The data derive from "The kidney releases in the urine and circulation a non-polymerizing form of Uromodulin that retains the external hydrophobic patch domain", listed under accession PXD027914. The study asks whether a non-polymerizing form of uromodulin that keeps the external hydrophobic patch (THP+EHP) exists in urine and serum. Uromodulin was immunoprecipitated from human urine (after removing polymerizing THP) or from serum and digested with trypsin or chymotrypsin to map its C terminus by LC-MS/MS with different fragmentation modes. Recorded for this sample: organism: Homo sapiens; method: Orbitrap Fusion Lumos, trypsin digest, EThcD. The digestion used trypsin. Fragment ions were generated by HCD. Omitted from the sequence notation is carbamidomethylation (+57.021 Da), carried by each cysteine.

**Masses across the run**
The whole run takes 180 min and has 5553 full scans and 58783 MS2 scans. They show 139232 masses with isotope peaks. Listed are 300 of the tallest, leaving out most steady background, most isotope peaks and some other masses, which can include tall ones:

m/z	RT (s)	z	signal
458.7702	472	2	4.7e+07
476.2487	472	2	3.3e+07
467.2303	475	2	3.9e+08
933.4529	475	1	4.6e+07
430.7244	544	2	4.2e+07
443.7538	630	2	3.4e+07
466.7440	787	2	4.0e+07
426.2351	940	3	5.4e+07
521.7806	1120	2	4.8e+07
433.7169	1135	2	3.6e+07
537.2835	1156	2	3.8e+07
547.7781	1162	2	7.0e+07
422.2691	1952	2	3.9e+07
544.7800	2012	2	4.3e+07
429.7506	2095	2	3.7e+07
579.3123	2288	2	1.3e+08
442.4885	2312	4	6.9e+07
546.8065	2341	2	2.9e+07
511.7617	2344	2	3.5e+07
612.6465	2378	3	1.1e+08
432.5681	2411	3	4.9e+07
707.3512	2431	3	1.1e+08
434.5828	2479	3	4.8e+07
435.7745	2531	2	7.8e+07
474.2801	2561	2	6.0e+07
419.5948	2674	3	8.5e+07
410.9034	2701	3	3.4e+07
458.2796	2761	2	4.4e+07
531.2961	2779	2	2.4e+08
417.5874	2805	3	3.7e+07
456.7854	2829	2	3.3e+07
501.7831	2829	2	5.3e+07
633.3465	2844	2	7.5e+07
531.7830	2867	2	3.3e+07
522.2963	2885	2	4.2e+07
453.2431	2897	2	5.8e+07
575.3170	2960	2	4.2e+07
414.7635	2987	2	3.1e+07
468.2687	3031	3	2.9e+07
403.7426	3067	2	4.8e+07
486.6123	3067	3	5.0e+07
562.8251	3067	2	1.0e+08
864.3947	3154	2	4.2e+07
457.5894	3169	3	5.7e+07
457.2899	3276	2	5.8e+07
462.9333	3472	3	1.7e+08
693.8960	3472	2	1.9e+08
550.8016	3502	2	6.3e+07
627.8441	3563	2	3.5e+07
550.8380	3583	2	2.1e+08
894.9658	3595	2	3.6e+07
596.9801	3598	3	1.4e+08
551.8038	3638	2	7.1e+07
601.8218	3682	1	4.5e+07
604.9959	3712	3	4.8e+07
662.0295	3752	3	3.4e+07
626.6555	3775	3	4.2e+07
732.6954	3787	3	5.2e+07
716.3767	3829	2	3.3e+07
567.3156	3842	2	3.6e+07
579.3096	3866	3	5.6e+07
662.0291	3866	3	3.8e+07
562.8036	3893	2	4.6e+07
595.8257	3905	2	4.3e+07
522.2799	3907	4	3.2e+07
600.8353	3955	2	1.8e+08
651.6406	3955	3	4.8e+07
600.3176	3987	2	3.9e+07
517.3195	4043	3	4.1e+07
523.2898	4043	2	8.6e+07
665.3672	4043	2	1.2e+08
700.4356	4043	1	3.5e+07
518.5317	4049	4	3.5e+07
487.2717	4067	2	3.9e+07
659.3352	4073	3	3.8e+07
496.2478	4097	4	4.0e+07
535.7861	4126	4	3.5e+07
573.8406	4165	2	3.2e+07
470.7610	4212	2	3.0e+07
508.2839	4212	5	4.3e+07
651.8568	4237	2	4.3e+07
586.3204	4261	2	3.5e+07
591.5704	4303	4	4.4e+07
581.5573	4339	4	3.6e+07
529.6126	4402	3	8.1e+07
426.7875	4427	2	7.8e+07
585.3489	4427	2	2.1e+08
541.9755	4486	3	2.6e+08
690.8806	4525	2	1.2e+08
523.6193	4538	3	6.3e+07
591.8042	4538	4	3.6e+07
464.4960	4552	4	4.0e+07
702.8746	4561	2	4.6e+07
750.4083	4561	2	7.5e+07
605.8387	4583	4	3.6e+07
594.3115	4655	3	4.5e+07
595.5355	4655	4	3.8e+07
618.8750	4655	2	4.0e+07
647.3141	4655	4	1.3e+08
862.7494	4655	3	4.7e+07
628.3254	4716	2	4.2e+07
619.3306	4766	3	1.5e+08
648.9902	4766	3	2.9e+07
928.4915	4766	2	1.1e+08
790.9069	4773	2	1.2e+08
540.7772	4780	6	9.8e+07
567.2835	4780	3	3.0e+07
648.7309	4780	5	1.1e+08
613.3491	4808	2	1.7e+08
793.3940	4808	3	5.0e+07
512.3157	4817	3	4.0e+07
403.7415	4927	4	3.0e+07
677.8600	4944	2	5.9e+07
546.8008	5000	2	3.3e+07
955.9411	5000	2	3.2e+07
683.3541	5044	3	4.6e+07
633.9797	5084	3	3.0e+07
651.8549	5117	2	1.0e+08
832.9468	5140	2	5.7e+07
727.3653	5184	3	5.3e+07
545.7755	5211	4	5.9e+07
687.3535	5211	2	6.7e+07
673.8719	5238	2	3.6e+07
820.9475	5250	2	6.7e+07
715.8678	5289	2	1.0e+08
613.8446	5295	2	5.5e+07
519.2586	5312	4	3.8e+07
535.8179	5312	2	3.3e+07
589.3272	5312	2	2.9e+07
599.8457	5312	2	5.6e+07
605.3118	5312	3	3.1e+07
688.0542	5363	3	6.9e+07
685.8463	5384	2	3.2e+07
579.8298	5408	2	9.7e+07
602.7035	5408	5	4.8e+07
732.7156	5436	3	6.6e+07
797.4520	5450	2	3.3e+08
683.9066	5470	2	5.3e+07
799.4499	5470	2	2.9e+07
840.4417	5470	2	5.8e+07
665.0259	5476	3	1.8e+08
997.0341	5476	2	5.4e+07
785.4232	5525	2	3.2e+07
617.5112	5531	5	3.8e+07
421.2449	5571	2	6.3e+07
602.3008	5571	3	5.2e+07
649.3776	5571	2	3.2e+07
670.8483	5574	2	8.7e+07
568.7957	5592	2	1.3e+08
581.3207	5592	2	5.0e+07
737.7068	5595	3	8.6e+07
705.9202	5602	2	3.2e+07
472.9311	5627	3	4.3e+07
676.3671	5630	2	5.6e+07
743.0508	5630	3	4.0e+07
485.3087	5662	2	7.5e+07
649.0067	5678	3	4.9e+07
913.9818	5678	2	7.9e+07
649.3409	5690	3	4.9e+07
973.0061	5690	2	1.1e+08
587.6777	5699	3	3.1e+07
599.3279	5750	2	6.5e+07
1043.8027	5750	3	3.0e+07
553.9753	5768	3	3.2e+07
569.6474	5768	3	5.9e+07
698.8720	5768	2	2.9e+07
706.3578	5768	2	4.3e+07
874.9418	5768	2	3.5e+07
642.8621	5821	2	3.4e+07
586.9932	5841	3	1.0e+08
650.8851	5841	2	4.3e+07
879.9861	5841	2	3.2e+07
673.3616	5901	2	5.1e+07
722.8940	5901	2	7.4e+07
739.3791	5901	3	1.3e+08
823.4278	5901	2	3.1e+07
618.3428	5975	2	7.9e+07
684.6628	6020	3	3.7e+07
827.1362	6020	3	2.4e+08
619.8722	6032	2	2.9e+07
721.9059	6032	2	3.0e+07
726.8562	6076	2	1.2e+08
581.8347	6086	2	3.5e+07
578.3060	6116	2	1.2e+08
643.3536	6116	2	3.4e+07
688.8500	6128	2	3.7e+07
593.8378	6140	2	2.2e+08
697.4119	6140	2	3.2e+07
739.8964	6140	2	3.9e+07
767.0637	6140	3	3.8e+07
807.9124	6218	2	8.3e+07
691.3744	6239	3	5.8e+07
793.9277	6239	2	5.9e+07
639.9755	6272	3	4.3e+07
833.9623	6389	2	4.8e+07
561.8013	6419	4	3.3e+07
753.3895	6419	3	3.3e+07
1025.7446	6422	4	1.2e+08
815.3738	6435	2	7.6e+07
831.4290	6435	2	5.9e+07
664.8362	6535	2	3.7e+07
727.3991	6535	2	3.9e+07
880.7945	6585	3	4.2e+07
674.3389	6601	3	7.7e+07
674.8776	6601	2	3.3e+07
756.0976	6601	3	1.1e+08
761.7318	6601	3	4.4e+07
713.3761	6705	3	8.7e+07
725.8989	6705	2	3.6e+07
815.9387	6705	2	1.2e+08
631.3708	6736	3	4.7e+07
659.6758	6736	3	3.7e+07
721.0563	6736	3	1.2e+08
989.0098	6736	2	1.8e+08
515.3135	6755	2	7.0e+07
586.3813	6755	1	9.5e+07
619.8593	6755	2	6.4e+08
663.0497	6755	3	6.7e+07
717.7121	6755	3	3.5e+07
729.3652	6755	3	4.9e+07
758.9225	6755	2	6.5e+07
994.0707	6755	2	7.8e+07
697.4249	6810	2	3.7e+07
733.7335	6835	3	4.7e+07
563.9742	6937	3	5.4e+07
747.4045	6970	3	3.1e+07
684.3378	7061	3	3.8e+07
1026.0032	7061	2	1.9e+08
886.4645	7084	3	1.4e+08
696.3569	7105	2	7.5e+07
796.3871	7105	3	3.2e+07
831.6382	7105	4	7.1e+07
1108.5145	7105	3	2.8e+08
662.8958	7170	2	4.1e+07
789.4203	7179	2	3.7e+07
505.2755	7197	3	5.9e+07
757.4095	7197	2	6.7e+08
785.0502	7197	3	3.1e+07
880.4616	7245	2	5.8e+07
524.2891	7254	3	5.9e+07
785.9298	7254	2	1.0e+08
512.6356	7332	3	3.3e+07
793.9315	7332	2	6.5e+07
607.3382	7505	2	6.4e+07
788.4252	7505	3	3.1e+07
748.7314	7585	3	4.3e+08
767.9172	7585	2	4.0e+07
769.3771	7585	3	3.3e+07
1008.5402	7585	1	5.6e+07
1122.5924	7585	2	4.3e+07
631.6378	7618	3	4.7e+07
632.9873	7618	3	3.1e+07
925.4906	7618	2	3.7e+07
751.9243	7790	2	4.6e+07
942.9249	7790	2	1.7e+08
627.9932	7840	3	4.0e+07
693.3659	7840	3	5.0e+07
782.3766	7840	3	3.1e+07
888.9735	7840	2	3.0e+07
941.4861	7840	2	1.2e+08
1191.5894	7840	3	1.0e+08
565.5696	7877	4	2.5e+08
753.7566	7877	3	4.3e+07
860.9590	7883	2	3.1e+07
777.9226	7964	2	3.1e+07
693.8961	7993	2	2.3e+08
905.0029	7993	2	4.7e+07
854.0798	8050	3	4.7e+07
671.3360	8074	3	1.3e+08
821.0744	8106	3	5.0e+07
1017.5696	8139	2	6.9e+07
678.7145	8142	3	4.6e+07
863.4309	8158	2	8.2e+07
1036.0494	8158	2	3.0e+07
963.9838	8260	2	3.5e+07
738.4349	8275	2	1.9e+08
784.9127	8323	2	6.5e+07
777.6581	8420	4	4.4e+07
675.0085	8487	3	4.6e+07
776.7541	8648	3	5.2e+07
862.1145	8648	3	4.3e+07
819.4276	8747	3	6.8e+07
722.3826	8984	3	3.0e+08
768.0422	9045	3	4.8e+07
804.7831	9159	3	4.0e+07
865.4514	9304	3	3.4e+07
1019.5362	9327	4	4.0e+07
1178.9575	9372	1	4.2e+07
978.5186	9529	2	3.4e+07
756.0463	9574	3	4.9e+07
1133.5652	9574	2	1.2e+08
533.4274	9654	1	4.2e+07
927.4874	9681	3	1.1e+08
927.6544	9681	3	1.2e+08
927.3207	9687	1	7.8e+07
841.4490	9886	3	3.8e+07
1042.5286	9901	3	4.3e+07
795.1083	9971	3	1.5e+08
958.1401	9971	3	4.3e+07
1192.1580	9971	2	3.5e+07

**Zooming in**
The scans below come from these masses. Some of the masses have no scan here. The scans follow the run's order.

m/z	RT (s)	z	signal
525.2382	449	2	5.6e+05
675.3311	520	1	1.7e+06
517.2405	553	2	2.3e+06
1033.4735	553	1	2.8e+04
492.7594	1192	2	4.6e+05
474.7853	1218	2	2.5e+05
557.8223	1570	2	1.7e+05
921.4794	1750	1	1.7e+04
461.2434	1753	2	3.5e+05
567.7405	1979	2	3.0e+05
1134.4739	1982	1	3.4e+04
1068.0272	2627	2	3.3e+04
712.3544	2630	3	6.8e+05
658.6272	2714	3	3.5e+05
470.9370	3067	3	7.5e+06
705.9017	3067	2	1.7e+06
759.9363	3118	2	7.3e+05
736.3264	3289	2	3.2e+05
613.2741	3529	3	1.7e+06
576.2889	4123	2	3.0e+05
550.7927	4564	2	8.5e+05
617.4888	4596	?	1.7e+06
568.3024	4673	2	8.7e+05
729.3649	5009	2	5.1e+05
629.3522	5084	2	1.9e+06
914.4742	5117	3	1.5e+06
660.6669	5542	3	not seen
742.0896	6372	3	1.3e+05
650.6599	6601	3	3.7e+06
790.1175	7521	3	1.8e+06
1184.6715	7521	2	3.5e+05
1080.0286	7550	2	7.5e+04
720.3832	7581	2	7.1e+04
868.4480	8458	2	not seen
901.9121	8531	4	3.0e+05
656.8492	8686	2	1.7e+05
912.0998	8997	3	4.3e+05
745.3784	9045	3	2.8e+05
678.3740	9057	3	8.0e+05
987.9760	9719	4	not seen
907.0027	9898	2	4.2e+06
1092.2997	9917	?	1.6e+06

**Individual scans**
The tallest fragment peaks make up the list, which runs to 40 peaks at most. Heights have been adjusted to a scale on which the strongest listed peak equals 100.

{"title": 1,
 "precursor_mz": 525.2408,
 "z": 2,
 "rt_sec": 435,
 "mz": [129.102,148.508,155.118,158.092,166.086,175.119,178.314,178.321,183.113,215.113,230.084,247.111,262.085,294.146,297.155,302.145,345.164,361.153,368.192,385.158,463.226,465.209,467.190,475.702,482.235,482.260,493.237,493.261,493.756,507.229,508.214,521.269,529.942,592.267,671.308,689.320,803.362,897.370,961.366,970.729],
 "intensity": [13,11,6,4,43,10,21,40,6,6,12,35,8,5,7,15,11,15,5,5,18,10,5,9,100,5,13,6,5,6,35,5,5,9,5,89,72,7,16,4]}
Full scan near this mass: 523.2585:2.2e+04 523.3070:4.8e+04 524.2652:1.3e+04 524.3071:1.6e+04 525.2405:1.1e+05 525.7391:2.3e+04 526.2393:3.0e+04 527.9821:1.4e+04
Explained peaks: y1-NH3 = 158.092, y1 = 175.119, b2-CH4SO = 183.113, b2 = 247.111, internal M[+15.9949]N = 262.085, b3-CH4SO = 297.155, y7(2+) = 345.164, b3 = 361.153, y5 = 463.226, y9-NH3(2+) = 467.190, y9(2+) = 475.702, precursor-CH4SO(2+) = 493.237, y6 = 592.267, y7-H2O = 671.308, y7 = 689.320, y8 = 803.362
Sequence: VM[+15.9949]NPEGGSSR
Conf.: 98%
Competing matches: none found

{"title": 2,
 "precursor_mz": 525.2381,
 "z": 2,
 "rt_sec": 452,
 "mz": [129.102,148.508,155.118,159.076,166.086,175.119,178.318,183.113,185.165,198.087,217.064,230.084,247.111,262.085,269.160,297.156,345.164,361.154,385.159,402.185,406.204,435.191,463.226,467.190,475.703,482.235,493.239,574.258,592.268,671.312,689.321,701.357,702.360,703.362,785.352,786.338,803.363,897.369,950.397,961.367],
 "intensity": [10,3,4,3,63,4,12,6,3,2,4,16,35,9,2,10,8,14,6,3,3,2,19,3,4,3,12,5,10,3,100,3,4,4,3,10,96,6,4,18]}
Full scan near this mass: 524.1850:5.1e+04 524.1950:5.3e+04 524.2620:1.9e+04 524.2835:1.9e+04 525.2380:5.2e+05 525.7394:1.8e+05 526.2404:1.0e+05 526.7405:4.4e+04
Same precursor as scan 1 and at about the same time. Recurring here: that scan's b3, y1, y5, y6, y7, y7(2+), y8 and y9(2+).
Explained peaks: y1 = 175.119, b2-CH4SO = 183.113, b2 = 247.111, internal M[+15.9949]N = 262.085, b3-CH4SO = 297.156, y7(2+) = 345.164, b3 = 361.154, y8(2+) = 402.185, y4 = 406.204, y5 = 463.226, y9-NH3(2+) = 467.190, y9(2+) = 475.703, precursor-CH4SO(2+) = 493.239, y6-H2O = 574.258, y6 = 592.268, y7-H2O = 671.312, y7 = 689.321, y8-H2O = 785.352, y8-NH3 = 786.338, y8 = 803.363, y9 = 950.397
Sequence: VM[+15.9949]NPEGGSSR
Conf.: 99%
Competing matches: none found

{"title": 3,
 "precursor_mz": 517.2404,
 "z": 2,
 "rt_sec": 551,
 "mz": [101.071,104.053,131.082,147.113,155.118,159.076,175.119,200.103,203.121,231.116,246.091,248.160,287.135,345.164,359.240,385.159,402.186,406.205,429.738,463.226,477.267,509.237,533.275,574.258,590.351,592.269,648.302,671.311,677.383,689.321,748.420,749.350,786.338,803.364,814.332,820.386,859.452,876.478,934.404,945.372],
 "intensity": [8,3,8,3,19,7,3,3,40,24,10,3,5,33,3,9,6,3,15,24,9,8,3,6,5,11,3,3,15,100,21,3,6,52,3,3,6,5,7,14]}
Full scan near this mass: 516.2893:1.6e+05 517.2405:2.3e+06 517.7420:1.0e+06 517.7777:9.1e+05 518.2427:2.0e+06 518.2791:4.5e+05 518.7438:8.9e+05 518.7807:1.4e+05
Against scan 2, this peptide measures about 16.00 Da lighter. Recurring here: scan 2's y1, y4, y5, y6, y7, y8 and y8(2+). Moved by the same mass: scan 2's b2 to 231.116, y9 to 934.404.
Explained peaks: M immonium = 104.053, y1 = 175.119, a2 = 203.121, b2 = 231.116, internal MN = 246.091, y8(2+) = 402.186, y4 = 406.205, y5 = 463.226, y6-H2O = 574.258, y6 = 592.269, y7-H2O = 671.311, y7 = 689.321, y8-NH3 = 786.338, y8 = 803.364, y9 = 934.404
Sequence: VMNPEGGSSR
Conf.: 99%
Competing matches: none found
Likely co-fragmented peptide: SAQASLTQTK [z=2] - y1 = 147.113, b2 = 159.076, y2 = 248.160, b3 = 287.135, y4 = 477.267, y5 = 590.351, y6 = 677.383, y7 = 748.420, y8 = 876.478

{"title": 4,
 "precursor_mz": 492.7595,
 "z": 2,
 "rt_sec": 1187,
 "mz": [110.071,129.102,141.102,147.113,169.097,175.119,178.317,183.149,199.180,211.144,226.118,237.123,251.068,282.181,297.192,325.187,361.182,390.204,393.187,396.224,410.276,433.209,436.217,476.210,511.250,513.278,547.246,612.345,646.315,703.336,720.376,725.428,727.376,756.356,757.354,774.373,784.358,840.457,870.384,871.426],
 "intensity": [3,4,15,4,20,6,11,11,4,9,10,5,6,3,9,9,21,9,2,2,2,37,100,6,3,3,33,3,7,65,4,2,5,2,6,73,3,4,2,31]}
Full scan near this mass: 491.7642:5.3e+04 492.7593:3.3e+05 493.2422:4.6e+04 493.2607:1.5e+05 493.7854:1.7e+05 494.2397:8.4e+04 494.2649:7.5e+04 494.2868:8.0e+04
Explained peaks: internal PA-CO = 141.102, internal PA = 169.097, y1 = 175.119, a2 = 183.149, b2 = 211.144, internal PAG = 226.118, b3 = 282.181, internal PAGV = 325.187, y3 = 361.182, internal PAGVA = 396.224, y9(2+) = 436.217, y4 = 476.210, internal PAGVAD = 511.250, y5 = 547.246, y6 = 646.315, y7 = 703.336, y8-H2O = 756.356, y8 = 774.373, y9 = 871.426
Sequence: IPAGVADGER
Conf.: 99%
Competing matches: none found

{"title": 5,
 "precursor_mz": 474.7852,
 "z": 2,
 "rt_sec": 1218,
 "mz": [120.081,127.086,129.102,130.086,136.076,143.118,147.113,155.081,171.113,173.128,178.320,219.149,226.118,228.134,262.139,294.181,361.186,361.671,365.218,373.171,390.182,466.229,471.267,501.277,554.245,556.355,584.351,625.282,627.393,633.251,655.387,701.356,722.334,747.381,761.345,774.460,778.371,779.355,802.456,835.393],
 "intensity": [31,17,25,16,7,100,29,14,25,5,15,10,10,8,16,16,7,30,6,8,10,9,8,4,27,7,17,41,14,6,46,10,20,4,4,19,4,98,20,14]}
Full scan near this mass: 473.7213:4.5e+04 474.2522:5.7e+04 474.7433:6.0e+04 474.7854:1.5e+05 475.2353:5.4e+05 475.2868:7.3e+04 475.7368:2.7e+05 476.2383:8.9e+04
Explained peaks: F immonium = 120.081, y1-H2O = 129.102, y1-NH3 = 130.086, y1 = 147.113, y2 = 294.181, y3 = 365.218, b4 = 471.267, a5 = 556.355, b5 = 584.351, a6 = 627.393, b6 = 655.387, a7 = 774.460, b7 = 802.456
Sequence: RQSVLAFK
Conf.: 75%
Competing matches: none found

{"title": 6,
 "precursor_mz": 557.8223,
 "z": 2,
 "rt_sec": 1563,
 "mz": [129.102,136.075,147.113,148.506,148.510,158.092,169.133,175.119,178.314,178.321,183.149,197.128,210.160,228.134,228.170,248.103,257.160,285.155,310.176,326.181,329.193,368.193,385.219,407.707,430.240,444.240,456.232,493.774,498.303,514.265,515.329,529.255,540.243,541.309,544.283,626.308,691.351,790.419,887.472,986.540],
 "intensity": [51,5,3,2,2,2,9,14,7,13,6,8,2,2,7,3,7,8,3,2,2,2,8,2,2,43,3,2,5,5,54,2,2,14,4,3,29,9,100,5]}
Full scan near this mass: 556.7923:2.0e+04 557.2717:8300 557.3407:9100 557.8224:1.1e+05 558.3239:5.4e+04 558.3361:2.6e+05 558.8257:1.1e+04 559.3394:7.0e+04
Explained peaks: y1-NH3 = 158.092, internal VP-CO = 169.133, y1 = 175.119, internal VP = 197.128, b2-H2O = 210.160, b2 = 228.170, y3 = 329.193, b7-NH3(2+) = 385.219, y4 = 430.240, y8(2+) = 444.240, y9(2+) = 493.774, y5 = 544.283, y6 = 691.351, y7 = 790.419, y8 = 887.472, y9 = 986.540
Sequence: KVPVFNTGPR
Conf.: 99%
Competing matches: none found

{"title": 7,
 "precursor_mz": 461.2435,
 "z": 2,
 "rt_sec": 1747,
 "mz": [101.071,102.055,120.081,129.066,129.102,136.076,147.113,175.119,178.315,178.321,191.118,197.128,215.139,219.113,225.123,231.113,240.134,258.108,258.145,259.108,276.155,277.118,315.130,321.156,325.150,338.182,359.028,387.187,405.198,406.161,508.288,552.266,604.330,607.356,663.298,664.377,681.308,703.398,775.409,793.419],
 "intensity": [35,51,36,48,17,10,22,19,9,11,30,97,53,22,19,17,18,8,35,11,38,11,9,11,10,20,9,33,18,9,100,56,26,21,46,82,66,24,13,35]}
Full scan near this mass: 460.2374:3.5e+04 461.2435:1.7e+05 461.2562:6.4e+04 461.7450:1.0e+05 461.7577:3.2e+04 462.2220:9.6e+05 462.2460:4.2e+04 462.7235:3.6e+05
Explained peaks: a2 = 101.071, E immonium = 102.055, b2 = 129.066, Y immonium = 136.076, y1 = 175.119, b3 = 258.108, b4 = 315.130, y2-NH3 = 321.156, y2 = 338.182, y4 = 508.288, y5 = 607.356, y6 = 664.377, y7-H2O = 775.409, y7 = 793.419
Sequence: GAEGVGLYR
Conf.: 99%
Competing matches: none found

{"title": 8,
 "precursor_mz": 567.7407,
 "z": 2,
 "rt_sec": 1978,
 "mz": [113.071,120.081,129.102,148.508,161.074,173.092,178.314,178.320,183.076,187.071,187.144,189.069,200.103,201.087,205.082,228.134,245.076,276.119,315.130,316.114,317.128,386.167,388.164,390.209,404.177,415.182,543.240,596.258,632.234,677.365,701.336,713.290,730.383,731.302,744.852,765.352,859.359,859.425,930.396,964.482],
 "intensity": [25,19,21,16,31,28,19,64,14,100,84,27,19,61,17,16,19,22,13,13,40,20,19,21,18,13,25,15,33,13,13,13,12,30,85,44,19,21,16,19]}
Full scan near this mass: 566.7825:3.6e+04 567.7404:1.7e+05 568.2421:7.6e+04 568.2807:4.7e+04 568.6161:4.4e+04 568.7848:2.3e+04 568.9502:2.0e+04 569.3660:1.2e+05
Explained peaks: a2 = 161.074, y2-H2O = 187.071, b2 = 189.069, y2 = 205.082, y3 = 276.119, internal QAD = 315.130, internal ADE = 316.114, b3 = 317.128, y4-H2O = 386.167, b4 = 388.164, y4 = 404.177, internal ADEV = 415.182, b6 = 632.234, b7-H2O = 713.290, b7 = 731.302, b8 = 859.359, b9 = 930.396
Sequence: GMQADEVQAEG
Conf.: 99%
Competing matches: none found

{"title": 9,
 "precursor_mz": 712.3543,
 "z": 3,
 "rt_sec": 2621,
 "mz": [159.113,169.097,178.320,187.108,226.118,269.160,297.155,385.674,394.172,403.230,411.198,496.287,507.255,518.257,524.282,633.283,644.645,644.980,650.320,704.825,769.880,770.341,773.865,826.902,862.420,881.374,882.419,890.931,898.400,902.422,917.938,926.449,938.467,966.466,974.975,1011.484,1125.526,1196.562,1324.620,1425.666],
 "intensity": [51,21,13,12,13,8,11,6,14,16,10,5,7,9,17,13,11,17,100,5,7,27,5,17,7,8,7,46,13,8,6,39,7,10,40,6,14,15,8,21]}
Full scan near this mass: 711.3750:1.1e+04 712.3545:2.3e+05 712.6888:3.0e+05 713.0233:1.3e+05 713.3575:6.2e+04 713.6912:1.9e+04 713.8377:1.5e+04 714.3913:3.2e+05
Explained peaks: a2 = 159.113, b2-H2O = 169.097, b2 = 187.108, internal PAG = 226.118, internal PAGA = 297.155, y7(2+) = 385.674, y4 = 403.230, internal PAGAN = 411.198, y5 = 518.257, internal PAGANI = 524.282, y6 = 633.283, y19(3+) = 650.320, y13-NH3(2+) = 704.825, y14(2+) = 769.880, y7 = 770.341, y15(2+) = 826.902, y16(2+) = 862.420, y8-NH3 = 881.374, y17-NH3(2+) = 882.419, y17(2+) = 890.931, y8 = 898.400, y18-NH3(2+) = 917.938, y18(2+) = 926.449, y19-NH3(2+) = 966.466, y19(2+) = 974.975, y9 = 1011.484, y10 = 1125.526, y11 = 1196.562, y12 = 1324.620, y13 = 1425.666
Sequence: SVPAGANITQANLQHDDGAQK
Conf.: 99%
Competing matches: none found

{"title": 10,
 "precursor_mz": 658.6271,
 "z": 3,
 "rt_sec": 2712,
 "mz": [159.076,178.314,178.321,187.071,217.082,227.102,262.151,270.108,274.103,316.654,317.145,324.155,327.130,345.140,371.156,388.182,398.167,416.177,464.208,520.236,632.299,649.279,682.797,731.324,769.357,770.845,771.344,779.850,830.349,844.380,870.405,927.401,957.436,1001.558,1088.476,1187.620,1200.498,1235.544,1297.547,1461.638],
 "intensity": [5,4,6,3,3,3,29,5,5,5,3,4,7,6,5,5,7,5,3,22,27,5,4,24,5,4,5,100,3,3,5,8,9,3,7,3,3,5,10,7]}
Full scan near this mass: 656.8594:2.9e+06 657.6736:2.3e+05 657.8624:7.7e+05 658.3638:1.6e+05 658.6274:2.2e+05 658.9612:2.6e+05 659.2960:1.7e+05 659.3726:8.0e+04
Explained peaks: b2 = 159.076, internal EG = 187.071, internal SE = 217.082, internal PE = 227.102, y2 = 262.151, b3-H2O = 270.108, internal SEG = 274.103, y6(2+) = 316.654, a4 = 317.145, internal PPE = 324.155, b4-H2O = 327.130, b4 = 345.140, internal PASD = 371.156, a5 = 388.182, b5-H2O = 398.167, b5 = 416.177, y4 = 464.208, y6 = 632.299, y12(2+) = 682.797, y13(2+) = 731.324, y7 = 769.357, y14-H2O(2+) = 770.845, y14-NH3(2+) = 771.344, y14(2+) = 779.850, y8 = 870.405, y9 = 957.436, y10 = 1088.476, y11 = 1235.544, y13 = 1461.638
Sequence: ASEGAPPEFMSTHPASDSR
Conf.: 99%
Competing matches: none found

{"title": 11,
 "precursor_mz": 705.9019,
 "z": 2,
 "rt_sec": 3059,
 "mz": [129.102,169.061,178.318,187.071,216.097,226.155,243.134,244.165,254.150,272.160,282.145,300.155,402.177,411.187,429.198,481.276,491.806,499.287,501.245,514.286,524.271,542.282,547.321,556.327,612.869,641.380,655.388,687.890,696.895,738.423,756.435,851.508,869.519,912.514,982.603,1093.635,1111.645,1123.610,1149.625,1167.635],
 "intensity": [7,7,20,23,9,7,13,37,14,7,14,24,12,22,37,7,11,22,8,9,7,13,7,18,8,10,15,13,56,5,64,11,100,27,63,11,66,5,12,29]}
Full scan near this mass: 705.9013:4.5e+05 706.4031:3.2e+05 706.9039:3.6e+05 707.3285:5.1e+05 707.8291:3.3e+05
Explained peaks: y1-H2O = 129.102, b2-H2O = 169.061, b2 = 187.071, y2-H2O = 226.155, internal IE = 243.134, y2 = 244.165, a3 = 272.160, b3-H2O = 282.145, b3 = 300.155, b4-H2O = 411.187, b4 = 429.198, y5-H2O = 481.276, y9(2+) = 491.806, y5 = 499.287, a5 = 514.286, b5-H2O = 524.271, b5 = 542.282, y10-H2O(2+) = 547.321, y10(2+) = 556.327, y11(2+) = 612.869, y12(2+) = 641.380, y6 = 655.388, precursor-H2O(2+) = 696.895, y7-H2O = 738.423, y7 = 756.435, y8-H2O = 851.508, y8 = 869.519, b8 = 912.514, y9 = 982.603, y10-H2O = 1093.635, y10 = 1111.645, b11-H2O = 1149.625, b11 = 1167.635
Sequence: EGIEIITRPGTPK
Conf.: 99%
Competing matches: none found

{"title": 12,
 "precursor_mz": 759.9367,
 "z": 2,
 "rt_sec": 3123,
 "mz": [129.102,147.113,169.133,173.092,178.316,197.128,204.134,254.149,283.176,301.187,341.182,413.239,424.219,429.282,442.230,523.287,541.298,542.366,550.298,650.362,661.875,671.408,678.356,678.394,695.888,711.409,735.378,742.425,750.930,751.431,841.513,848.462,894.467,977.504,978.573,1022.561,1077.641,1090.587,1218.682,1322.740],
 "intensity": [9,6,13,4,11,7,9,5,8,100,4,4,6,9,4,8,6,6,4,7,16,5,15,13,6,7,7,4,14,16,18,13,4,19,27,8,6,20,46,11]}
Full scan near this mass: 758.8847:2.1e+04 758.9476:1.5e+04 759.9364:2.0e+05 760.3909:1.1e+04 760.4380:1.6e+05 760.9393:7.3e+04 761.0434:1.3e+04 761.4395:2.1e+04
Explained peaks: none
Sequence: no reliable match

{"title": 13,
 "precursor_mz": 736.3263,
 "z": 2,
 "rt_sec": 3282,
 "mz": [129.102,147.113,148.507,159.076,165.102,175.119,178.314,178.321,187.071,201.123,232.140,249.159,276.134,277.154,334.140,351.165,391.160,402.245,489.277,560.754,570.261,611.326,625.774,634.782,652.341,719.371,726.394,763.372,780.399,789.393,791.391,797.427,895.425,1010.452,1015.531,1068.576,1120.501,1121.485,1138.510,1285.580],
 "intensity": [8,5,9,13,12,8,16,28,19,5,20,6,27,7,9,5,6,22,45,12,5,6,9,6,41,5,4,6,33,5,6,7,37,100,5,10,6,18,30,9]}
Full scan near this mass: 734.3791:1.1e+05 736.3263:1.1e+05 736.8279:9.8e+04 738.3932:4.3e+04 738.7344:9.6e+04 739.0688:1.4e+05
Explained peaks: a2 = 159.076, y1 = 175.119, b2 = 187.071, y2 = 232.140, internal FQ = 276.134, b3 = 334.140, internal FQD = 391.160, y4 = 402.245, y5 = 489.277, y10-H2O(2+) = 560.754, y11-NH3(2+) = 634.782, y6 = 652.341, y7-NH3 = 763.372, y7 = 780.399, y8 = 895.425, y9 = 1010.452, y10-H2O = 1120.501, y10-NH3 = 1121.485, y10 = 1138.510, y11 = 1285.580
Sequence: GEFQDDQYSGLGR
Conf.: 99%
Competing matches: none found

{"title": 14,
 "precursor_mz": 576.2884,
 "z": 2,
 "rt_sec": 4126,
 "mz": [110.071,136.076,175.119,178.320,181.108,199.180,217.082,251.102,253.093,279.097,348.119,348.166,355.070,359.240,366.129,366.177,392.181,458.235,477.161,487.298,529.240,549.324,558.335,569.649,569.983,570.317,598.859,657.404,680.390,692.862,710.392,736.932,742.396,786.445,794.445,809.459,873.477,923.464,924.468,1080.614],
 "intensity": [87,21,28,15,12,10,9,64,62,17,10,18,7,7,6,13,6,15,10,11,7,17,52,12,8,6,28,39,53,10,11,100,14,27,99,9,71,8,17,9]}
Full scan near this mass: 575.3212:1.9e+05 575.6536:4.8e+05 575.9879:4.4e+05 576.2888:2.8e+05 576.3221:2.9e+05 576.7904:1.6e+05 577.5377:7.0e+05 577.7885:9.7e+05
Explained peaks: Y immonium = 136.076, y1 = 175.119, a2 = 251.102, b2 = 279.097, b3-H2O = 348.119, y3 = 359.240, b3 = 366.129, b4-H2O = 477.161, y4 = 487.298, y5 = 558.335, y6 = 657.404, y7 = 786.445, y8 = 873.477
Sequence: DYSEVAQALR
Conf.: 99%
Competing matches: none found

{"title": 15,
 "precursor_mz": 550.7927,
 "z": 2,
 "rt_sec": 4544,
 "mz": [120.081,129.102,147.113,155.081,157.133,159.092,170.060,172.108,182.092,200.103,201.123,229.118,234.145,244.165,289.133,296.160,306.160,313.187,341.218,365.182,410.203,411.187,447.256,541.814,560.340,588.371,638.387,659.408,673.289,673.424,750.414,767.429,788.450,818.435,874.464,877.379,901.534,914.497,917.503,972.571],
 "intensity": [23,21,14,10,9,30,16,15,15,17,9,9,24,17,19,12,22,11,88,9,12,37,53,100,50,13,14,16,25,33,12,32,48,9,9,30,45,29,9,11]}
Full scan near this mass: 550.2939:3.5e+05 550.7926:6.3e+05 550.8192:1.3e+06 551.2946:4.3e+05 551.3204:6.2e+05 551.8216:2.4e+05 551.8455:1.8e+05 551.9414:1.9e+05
Explained peaks: F immonium = 120.081, y1-H2O = 129.102, y1 = 147.113, W immonium = 159.092, y2 = 244.165, a2 = 306.160, y3 = 341.218, y6 = 638.387, y7 = 767.429, y8 = 914.497
Sequence: WFESPIPPK
Conf.: 99%
Competing matches: none found
Likely co-fragmented peptide: QAIDLLGGVSK [z=2] - b2 = 200.103, y2 = 234.145, b3 = 313.187, y5 = 447.256, y6 = 560.340, y7 = 673.424, y8 = 788.450, y9 = 901.534, y10 = 972.571

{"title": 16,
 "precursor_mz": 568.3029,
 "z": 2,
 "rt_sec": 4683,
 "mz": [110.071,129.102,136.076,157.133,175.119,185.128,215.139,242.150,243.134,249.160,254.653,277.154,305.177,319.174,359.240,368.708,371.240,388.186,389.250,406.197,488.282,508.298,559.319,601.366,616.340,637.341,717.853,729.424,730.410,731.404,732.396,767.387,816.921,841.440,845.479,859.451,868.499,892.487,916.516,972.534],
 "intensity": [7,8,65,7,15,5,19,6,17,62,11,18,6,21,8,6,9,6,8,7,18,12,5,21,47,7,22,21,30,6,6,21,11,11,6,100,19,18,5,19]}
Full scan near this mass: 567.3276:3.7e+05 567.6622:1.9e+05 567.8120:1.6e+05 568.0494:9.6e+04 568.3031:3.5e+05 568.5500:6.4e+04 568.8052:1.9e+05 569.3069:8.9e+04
Explained peaks: Y immonium = 136.076, internal LA-CO = 157.133, y1 = 175.119, internal LA = 185.128, internal LE-CO = 215.139, internal LE = 243.134, a2 = 249.160, b2 = 277.154, y3 = 359.240, b3-H2O = 388.186, b3 = 406.197, y4 = 488.282, y5 = 601.366, y6 = 730.410, y7-H2O = 841.440, y7 = 859.451, y8 = 972.534
Sequence: YLEELELAR
Conf.: 99%
Competing matches: none found
Likely co-fragmented peptide: RTLHEVVSGERDALMADITR [z=4] - b3 = 371.240, y3 = 389.250, b4 = 508.298, b5 = 637.341

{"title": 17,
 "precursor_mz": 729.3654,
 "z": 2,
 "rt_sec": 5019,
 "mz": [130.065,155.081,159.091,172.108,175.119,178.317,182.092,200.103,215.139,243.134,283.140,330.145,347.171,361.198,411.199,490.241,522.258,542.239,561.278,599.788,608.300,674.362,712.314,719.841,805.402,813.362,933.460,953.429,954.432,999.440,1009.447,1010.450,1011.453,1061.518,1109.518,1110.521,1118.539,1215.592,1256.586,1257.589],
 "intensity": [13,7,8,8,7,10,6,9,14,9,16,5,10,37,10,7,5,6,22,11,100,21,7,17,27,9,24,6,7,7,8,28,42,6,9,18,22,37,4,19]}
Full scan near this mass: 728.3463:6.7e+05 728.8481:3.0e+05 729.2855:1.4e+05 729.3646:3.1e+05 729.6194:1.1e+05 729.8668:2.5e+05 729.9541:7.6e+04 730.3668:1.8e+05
Explained peaks: internal PG = 155.081, W immonium = 159.091, y1 = 175.119, a2 = 215.139, b2 = 243.134, internal PGQ = 283.140, y2 = 361.198, internal PGQQ = 411.199, y3 = 490.241, y8-H2O(2+) = 522.258, internal PGQQM = 542.239, y4 = 561.278, y10-NH3(2+) = 599.788, y10(2+) = 608.300, y5 = 674.362, y6 = 805.402, y7 = 933.460, y8 = 1061.518, y9 = 1118.539, y10 = 1215.592
Sequence: IEPGQQMIAEWR
Conf.: 99%
Competing matches: none found

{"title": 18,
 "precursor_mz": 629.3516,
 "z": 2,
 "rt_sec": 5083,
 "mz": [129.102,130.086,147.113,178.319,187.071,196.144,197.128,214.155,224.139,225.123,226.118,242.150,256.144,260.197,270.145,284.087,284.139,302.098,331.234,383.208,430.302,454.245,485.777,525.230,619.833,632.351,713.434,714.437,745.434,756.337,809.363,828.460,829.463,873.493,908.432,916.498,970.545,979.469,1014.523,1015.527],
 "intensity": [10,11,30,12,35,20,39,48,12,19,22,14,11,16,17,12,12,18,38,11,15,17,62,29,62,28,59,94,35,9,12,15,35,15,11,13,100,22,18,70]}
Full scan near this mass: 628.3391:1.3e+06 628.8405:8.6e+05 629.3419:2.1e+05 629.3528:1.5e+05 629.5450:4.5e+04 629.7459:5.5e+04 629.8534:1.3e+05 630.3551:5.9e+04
Explained peaks: b3-H2O = 270.145, y8(2+) = 485.777, y5 = 632.351, y6 = 745.434, y7 = 873.493, y8 = 970.545
Sequence: TSVPQIWIGTR
Conf.: 90%
Competing matches: none found
Likely co-fragmented peptide: QLGEDPWVAIK [z=2] - y1 = 147.113, b2 = 242.150, y2 = 260.197, y3 = 331.234, y4 = 430.302, y6 = 713.434, y7 = 828.460, y9 = 1014.523

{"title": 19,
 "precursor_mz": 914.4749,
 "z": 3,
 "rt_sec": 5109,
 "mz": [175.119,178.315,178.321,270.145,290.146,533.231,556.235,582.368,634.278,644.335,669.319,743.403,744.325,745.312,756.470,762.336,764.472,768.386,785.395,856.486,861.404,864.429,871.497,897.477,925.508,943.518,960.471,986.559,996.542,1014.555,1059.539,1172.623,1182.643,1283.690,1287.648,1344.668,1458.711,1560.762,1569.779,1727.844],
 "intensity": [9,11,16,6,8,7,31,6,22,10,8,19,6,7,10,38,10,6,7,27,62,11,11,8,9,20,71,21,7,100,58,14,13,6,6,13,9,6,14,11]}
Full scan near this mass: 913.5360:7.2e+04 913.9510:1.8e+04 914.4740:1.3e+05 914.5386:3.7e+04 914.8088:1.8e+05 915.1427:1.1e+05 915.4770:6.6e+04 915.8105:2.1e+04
Explained peaks: y1 = 175.119, internal PAT = 270.145, y2 = 290.146, y4 = 533.231, internal PATNGD = 556.235, y5 = 634.278, b6 = 644.335, b7 = 743.403, y6-H2O = 744.325, y6-NH3 = 745.312, y6 = 762.336, b16(2+) = 785.395, b8 = 856.486, y7 = 861.404, y16(2+) = 864.429, b9-H2O = 925.508, b9 = 943.518, y8 = 960.471, a10 = 986.559, b10-H2O = 996.542, b10 = 1014.555, y9 = 1059.539, y10 = 1172.623, b12 = 1182.643, b13 = 1283.690, y11 = 1287.648, y12 = 1344.668, y13 = 1458.711, b16 = 1569.779, y16 = 1727.844
Sequence: ARVTSEVLSAPATNGDIVVVQTQDDR
Conf.: 99%
Competing matches: none found

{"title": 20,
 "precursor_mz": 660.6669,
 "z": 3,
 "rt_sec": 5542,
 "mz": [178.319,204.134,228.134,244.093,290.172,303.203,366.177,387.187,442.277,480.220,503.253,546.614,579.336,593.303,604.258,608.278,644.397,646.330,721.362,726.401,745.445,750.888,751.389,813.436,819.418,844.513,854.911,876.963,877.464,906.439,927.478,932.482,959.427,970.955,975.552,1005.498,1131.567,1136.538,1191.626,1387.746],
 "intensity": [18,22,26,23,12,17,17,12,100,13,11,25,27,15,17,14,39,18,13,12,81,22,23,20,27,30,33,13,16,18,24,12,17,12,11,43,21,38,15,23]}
Explained peaks: b2 = 244.093, y5(2+) = 290.172, internal EVH = 366.177, y4 = 442.277, b4 = 480.220, y15(3+) = 546.614, y5 = 579.336, b6 = 608.278, b7 = 721.362, y6 = 726.401, y14(2+) = 750.888, y14(2+) M+1 = 751.389, y7 = 813.436, y15(2+) = 819.418, b9 = 906.439, y8 = 927.478, y10 = 1131.567
Sequence: [+43.0058]-AEVHGALQGFNSFHPIGR
Conf.: 85%
Competing matches: none found

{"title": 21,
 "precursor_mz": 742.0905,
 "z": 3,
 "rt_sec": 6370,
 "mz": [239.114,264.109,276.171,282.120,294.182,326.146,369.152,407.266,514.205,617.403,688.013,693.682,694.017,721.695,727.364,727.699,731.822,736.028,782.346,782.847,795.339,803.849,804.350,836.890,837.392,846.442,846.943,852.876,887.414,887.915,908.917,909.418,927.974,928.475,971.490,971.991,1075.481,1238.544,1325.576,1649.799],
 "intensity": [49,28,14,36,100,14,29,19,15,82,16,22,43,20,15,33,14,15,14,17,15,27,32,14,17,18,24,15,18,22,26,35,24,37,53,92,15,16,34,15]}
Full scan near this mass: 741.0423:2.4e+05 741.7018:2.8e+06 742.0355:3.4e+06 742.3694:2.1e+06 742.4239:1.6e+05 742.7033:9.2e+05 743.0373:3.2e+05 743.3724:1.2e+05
Explained peaks: none
Sequence: not identified

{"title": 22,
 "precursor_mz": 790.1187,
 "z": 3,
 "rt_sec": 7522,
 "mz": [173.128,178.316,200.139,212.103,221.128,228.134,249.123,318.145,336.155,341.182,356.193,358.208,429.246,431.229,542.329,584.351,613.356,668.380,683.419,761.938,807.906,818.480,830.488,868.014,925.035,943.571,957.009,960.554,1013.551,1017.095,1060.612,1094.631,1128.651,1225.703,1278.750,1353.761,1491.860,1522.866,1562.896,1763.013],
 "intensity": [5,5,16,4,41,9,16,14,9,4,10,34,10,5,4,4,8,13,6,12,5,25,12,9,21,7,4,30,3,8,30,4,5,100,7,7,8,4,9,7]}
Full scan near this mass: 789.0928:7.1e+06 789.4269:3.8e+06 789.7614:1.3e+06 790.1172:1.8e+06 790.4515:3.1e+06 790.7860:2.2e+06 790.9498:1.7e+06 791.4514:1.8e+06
Explained peaks: internal PN = 212.103, a2 = 221.128, b2 = 249.123, b3-H2O = 318.145, b3 = 336.155, y3-NH3 = 341.182, y3 = 358.208, y4 = 429.246, b4-H2O = 431.229, y5 = 542.329, y14(2+) = 761.938, y15(2+) = 818.480, y16(2+) = 868.014, y17(2+) = 925.035, y18(2+) = 960.554, y19(2+) = 1017.095, y20(2+) = 1060.612, y14 = 1522.866
Sequence: TFSIANVIAQTNRPTLVLAPNK
Conf.: 90%
Competing matches: none found
Likely co-fragmented peptide: NIQPGQLFVALAGPR [z=2] - b2 = 228.134, b3 = 356.193, y6 = 584.351, y7 = 683.419, y8 = 830.488, y9 = 943.571, y11 = 1128.651, y12 = 1225.703, y13 = 1353.761

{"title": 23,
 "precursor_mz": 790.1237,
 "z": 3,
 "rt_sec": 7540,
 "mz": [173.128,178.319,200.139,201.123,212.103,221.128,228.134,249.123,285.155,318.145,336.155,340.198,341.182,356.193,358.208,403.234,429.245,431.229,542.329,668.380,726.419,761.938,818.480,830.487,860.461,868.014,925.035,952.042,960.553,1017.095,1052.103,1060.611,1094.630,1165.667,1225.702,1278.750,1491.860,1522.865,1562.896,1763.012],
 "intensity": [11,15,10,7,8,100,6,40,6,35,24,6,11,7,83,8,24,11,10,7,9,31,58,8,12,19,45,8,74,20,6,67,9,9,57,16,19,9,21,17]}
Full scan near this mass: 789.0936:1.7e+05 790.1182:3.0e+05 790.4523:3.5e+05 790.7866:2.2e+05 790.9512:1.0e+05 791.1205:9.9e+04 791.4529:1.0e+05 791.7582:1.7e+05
The same precursor as scan 22 and at about the same time. The peaks in common include that scan's y14, y14(2+), y15(2+), y16(2+), y17(2+), y18(2+), y19(2+) and y20(2+).
Explained peaks: internal SI-CO = 173.128, internal SI = 201.123, internal PN = 212.103, a2 = 221.128, b2 = 249.123, internal ANV = 285.155, b3-H2O = 318.145, b3 = 336.155, y3-H2O = 340.198, y3-NH3 = 341.182, y3 = 358.208, y4 = 429.245, b4-H2O = 431.229, y5 = 542.329, y13(2+) = 726.419, y14(2+) = 761.938, y15(2+) = 818.480, y16(2+) = 868.014, y17(2+) = 925.035, y18-NH3(2+) = 952.042, y18(2+) = 960.553, y19(2+) = 1017.095, y20-NH3(2+) = 1052.103, y20(2+) = 1060.611, y14 = 1522.865
Sequence: TFSIANVIAQTNRPTLVLAPNK
Conf.: 90%
Competing matches: none found

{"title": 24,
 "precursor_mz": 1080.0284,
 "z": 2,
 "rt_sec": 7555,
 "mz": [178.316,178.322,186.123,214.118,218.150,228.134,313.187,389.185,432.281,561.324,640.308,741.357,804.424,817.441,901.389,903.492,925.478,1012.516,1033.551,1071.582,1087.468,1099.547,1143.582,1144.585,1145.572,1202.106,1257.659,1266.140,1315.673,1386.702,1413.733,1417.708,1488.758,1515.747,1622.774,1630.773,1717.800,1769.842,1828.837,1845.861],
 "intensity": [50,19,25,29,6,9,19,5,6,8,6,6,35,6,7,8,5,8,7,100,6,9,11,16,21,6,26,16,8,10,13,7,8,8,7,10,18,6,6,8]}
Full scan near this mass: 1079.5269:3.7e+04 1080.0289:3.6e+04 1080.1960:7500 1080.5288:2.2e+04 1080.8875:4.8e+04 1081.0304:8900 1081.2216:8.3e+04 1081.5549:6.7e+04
Explained peaks: a2 = 186.123, b2 = 214.118, y2 = 218.150, internal VQ = 228.134, b3 = 313.187, y4 = 432.281, y5 = 561.324, internal PAVGWE = 640.308, y7 = 804.424, b8 = 901.389, y8 = 903.492, y10 = 1071.582, b9 = 1087.468, y11 = 1257.659, y12 = 1386.702, y13 = 1515.747, y14 = 1630.773, y15 = 1717.800, y16-NH3 = 1828.837, y16 = 1845.861
Sequence: NVVQSDEEWPAVGWETIAK via the M+1 peak
Conf.: 50%
Competing matches: NVVQSDEEWPAVGWETLAK via the M+1 peak (50%)
These differ only by I and L, which have the same mass.

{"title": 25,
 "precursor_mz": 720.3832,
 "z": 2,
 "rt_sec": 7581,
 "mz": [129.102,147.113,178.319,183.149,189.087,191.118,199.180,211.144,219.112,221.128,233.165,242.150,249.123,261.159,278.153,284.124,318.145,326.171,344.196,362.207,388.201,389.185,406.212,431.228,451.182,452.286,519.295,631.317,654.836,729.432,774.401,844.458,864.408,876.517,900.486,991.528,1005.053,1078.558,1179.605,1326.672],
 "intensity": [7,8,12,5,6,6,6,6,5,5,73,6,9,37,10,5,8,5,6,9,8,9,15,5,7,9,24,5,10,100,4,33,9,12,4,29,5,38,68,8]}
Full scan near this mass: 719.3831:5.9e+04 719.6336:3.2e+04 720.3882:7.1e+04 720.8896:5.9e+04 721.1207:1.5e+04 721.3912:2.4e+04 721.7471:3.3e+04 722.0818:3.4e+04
Explained peaks: y1-H2O = 129.102, y1 = 147.113, internal PI-CO = 183.149, internal TS = 189.087, internal PI = 211.144, internal FT-CO = 221.128, a2 = 233.165, internal LQ = 242.150, internal FT = 249.123, b2 = 261.159, y2 = 278.153, internal DPI = 326.171, b3-H2O = 344.196, b3 = 362.207, y3-H2O = 388.201, y3-NH3 = 389.185, y3 = 406.212, b4-H2O = 431.228, internal TSFD = 451.182, internal PILQ = 452.286, y4 = 519.295, y11-H2O(2+) = 654.836, y6 = 729.432, y7 = 844.458, y8 = 991.528, y9 = 1078.558, y10 = 1179.605, y11 = 1326.672
Sequence: IFTSFDPILQMK
Conf.: 99%
Competing matches: none found

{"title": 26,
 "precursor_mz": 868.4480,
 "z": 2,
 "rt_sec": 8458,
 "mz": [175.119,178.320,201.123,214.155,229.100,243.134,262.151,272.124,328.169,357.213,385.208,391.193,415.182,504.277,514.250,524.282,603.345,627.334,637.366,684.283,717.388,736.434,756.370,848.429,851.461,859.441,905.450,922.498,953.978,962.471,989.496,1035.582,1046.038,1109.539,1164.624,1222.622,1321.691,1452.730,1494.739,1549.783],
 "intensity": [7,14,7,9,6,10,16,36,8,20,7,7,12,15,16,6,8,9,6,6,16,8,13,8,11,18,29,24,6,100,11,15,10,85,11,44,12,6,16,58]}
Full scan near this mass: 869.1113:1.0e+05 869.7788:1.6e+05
Explained peaks: y1 = 175.119, a2 = 214.155, y4 = 524.282, y5 = 637.366, b6-NH3 = 684.283, y6 = 736.434, y7 = 851.461, precursor-H2O(2+) = 859.441, y8 = 922.498, y9 = 1035.582, y10 = 1164.624, y13 = 1494.739
Sequence: QLSDQEIADVLSYVR
Conf.: 99%
Competing matches: none found

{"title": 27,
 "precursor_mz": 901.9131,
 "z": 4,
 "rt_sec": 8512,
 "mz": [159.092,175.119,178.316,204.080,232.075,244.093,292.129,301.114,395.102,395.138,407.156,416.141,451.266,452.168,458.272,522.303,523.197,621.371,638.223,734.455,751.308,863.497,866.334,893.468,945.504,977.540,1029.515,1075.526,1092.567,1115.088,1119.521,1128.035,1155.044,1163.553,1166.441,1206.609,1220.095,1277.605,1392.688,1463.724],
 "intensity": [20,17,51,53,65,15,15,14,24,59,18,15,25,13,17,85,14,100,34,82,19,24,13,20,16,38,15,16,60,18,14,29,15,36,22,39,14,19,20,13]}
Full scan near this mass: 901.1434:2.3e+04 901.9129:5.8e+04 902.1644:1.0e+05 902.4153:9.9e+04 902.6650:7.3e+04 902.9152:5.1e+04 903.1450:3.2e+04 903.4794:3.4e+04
Explained peaks: W immonium = 159.092, y1 = 175.119, a2 = 204.080, b2 = 232.075, internal QD = 244.093, internal YQ = 292.129, internal DGQ = 301.114, b3 = 395.138, internal YQD = 407.156, internal DGQD = 416.141, y3 = 451.266, y4 = 522.303, b4 = 523.197, y5 = 621.371, b5 = 638.223, y6 = 734.455, b6 = 751.308, y7 = 863.497, b7 = 866.334, y8 = 977.540, y9 = 1092.567, y19-NH3(2+) = 1119.521, y19(2+) = 1128.035, y20-NH3(2+) = 1155.044, y20(2+) = 1163.553, b10 = 1166.441, y10 = 1206.609, y21(2+) = 1220.095, y22(2+) = 1277.605, y11 = 1392.688, y12 = 1463.724
Sequence: CAYQDIDGQDLAGDTHHLMAWNDNELVAYLR
Conf.: 99%
Competing matches: none found

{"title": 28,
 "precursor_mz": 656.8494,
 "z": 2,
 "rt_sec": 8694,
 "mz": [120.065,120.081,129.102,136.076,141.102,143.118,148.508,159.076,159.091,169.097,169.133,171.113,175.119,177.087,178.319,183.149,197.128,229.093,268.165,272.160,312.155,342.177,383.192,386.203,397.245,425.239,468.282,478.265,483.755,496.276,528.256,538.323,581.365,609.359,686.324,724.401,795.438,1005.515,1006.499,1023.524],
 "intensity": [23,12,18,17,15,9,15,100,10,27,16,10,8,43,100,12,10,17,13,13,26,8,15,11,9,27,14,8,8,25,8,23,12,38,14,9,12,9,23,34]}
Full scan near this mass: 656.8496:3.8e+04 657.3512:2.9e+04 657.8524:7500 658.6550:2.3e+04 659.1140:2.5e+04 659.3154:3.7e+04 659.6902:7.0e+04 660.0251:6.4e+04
Explained peaks: y1 = 120.065, a2 = 141.102, internal GI-CO = 143.118, y2-H2O = 159.076, W immonium = 159.091, b2 = 169.097, internal PV-CO = 169.133, internal GI = 171.113, y2 = 177.087, internal PV = 197.128, internal NGG = 229.093, b3 = 268.165, y3-H2O = 272.160, internal PVD = 312.155, internal NGGI = 342.177, b4 = 383.192, y5-H2O = 386.203, internal PVDL = 425.239, a5 = 468.282, b5-H2O = 478.265, b5 = 496.276, internal PVDLL = 538.323, a6 = 581.365, b6 = 609.359, y7-H2O = 686.324, internal PVDLLW = 724.401, b7 = 795.438, b10-H2O = 1005.515, b10-NH3 = 1006.499, b10 = 1023.524
Sequence: APVDLLWNGGIGT
Conf.: 99%
Competing matches: none found

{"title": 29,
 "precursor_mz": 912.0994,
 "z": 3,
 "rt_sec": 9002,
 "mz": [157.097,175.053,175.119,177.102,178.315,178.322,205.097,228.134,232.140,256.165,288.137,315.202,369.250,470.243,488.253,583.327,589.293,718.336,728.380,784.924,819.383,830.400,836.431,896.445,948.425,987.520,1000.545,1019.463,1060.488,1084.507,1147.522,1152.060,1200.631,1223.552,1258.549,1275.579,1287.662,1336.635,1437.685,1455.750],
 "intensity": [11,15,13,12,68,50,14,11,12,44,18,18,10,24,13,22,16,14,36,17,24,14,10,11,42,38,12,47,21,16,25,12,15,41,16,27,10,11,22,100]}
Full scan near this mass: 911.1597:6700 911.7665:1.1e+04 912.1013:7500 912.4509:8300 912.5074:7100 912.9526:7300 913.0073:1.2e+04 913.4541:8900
Explained peaks: y1 = 175.119, a2 = 177.102, b2 = 205.097, internal GAV = 228.134, y2 = 232.140, y5 = 589.293, y6 = 718.336, y7 = 819.383, y8 = 948.425, y9 = 1019.463, y10 = 1147.522, y11-NH3 = 1258.549, y11 = 1275.579
Sequence: GFAPGELCSQIAGAVQQAETEDELGR via the M+1 peak
Conf.: 90%
Competing matches: none found

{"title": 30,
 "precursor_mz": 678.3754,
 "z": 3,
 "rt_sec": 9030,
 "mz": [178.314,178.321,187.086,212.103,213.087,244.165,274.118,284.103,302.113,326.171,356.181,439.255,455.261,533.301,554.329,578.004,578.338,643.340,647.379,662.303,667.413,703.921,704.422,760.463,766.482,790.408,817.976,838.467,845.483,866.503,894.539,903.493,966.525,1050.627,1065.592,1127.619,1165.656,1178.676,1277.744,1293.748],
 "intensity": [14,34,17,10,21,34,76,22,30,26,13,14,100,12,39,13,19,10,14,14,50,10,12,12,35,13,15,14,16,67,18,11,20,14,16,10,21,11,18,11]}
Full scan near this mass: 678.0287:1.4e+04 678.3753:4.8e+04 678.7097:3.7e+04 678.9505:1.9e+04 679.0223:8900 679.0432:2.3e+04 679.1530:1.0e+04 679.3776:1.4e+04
Explained peaks: internal PN = 212.103, internal PD = 213.087, y2 = 244.165, a2 = 274.118, b2-H2O = 284.103, b2 = 302.113, internal PDL = 326.171, internal PDLL = 439.255, y4 = 455.261, y5 = 554.329, y16(3+) = 578.004, y16(3+) M+1 = 578.338, y12(2+) = 647.379, y6 = 667.413, y13(2+) = 703.921, y13(2+) M+1 = 704.422, y14(2+) = 760.463, y7 = 766.482, y15(2+) = 817.976, y16(2+) = 866.503, y8 = 894.539, y10 = 1050.627, y11 = 1165.656, y12 = 1293.748
Sequence: DWPDLLKDGVQVIVPNPK
Conf.: 99%
Competing matches: none found

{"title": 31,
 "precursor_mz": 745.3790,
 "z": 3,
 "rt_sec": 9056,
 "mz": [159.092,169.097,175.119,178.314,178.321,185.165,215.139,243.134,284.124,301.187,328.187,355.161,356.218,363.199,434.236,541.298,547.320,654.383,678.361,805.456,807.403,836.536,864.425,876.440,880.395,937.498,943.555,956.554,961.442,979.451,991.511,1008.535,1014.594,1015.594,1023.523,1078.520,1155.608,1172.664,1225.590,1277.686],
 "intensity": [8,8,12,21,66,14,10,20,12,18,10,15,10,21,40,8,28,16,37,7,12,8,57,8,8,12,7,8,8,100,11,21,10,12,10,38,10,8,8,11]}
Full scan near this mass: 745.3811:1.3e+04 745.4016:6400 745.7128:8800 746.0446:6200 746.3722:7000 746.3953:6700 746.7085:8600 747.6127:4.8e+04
Explained peaks: internal AP = 169.097, y1 = 175.119, a2 = 215.139, b2 = 243.134, internal PAD = 284.124, internal APAD = 355.161, b3 = 356.218, y3 = 363.199, y4 = 434.236, y5 = 547.320, b6 = 654.383, y6 = 678.361, y7 = 807.403, y8 = 864.425, b9 = 937.498, y9-H2O = 961.442, y9 = 979.451, b10-NH3 = 991.511, b10 = 1008.535, y10 = 1078.520, b11 = 1155.608, y11 = 1225.590
Sequence: LELINAPADAFVDGEMIASTR via the M+1 peak
Conf.: 50%
Competing matches: LELLNAPADAFVDGEMIASTR via the M+1 peak (50%)
These differ only by I and L, which have the same mass.

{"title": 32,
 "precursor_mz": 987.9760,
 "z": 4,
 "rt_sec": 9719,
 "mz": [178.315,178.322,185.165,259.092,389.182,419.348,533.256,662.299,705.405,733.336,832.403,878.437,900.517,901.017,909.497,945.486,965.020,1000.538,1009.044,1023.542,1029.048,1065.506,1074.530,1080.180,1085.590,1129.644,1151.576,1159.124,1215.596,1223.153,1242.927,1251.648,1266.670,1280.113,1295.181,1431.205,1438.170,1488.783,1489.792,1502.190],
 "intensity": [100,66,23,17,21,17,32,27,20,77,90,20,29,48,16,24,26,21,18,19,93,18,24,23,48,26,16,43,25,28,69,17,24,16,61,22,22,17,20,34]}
Explained peaks: y5 = 533.256, y6 = 662.299, y7 = 733.336, y8 = 832.403, y9 = 945.486, y10 = 1074.530, b21(2+) = 1215.596, b22(2+) = 1280.113, b13 = 1488.783, b13 M+1 = 1489.792, b26(2+) = 1502.190
Sequence: GITQMLEIALRDFPKDDVEEEEGEEEIVAEGEEAK via the M+1 peak
Conf.: 90%
Competing matches: none found

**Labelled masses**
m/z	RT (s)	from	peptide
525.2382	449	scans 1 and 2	VM[+15.9949]NPEGGSSR
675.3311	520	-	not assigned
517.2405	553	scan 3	VMNPEGGSSR
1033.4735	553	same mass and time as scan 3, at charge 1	VMNPEGGSSR
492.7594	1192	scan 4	IPAGVADGER
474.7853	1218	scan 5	RQSVLAFK (uncertain)
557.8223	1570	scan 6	KVPVFNTGPR
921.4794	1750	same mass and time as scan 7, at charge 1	GAEGVGLYR
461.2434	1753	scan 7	GAEGVGLYR
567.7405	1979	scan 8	GMQADEVQAEG
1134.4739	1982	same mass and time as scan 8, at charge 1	GMQADEVQAEG
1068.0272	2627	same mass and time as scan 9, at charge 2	SVPAGANITQANLQHDDGAQK
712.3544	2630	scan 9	SVPAGANITQANLQHDDGAQK
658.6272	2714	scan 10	ASEGAPPEFMSTHPASDSR
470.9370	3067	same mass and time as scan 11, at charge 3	EGIEIITRPGTPK
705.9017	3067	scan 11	EGIEIITRPGTPK
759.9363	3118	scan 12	not assigned
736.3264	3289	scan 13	GEFQDDQYSGLGR
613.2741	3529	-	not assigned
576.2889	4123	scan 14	DYSEVAQALR
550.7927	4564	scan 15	WFESPIPPK
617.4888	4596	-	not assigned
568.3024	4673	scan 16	YLEELELAR
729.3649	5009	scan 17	IEPGQQMIAEWR
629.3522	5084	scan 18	TSVPQIWIGTR
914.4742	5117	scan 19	ARVTSEVLSAPATNGDIVVVQTQDDR
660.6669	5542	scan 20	[+43.0058]-AEVHGALQGFNSFHPIGR
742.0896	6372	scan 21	not assigned
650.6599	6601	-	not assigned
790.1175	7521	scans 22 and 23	TFSIANVIAQTNRPTLVLAPNK
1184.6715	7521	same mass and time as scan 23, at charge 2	TFSIANVIAQTNRPTLVLAPNK
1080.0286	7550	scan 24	NVVQSDEEWPAVGWETIAK via the M+1 peak (I or L uncertain)
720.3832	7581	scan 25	IFTSFDPILQMK
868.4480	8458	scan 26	QLSDQEIADVLSYVR
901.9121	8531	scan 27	CAYQDIDGQDLAGDTHHLMAWNDNELVAYLR
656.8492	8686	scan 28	APVDLLWNGGIGT
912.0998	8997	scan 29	GFAPGELCSQIAGAVQQAETEDELGR via the M+1 peak
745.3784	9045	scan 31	LELINAPADAFVDGEMIASTR via the M+1 peak (I or L uncertain)
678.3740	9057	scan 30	DWPDLLKDGVQVIVPNPK
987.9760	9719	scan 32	GITQMLEIALRDFPKDDVEEEEGEEEIVAEGEEAK via the M+1 peak
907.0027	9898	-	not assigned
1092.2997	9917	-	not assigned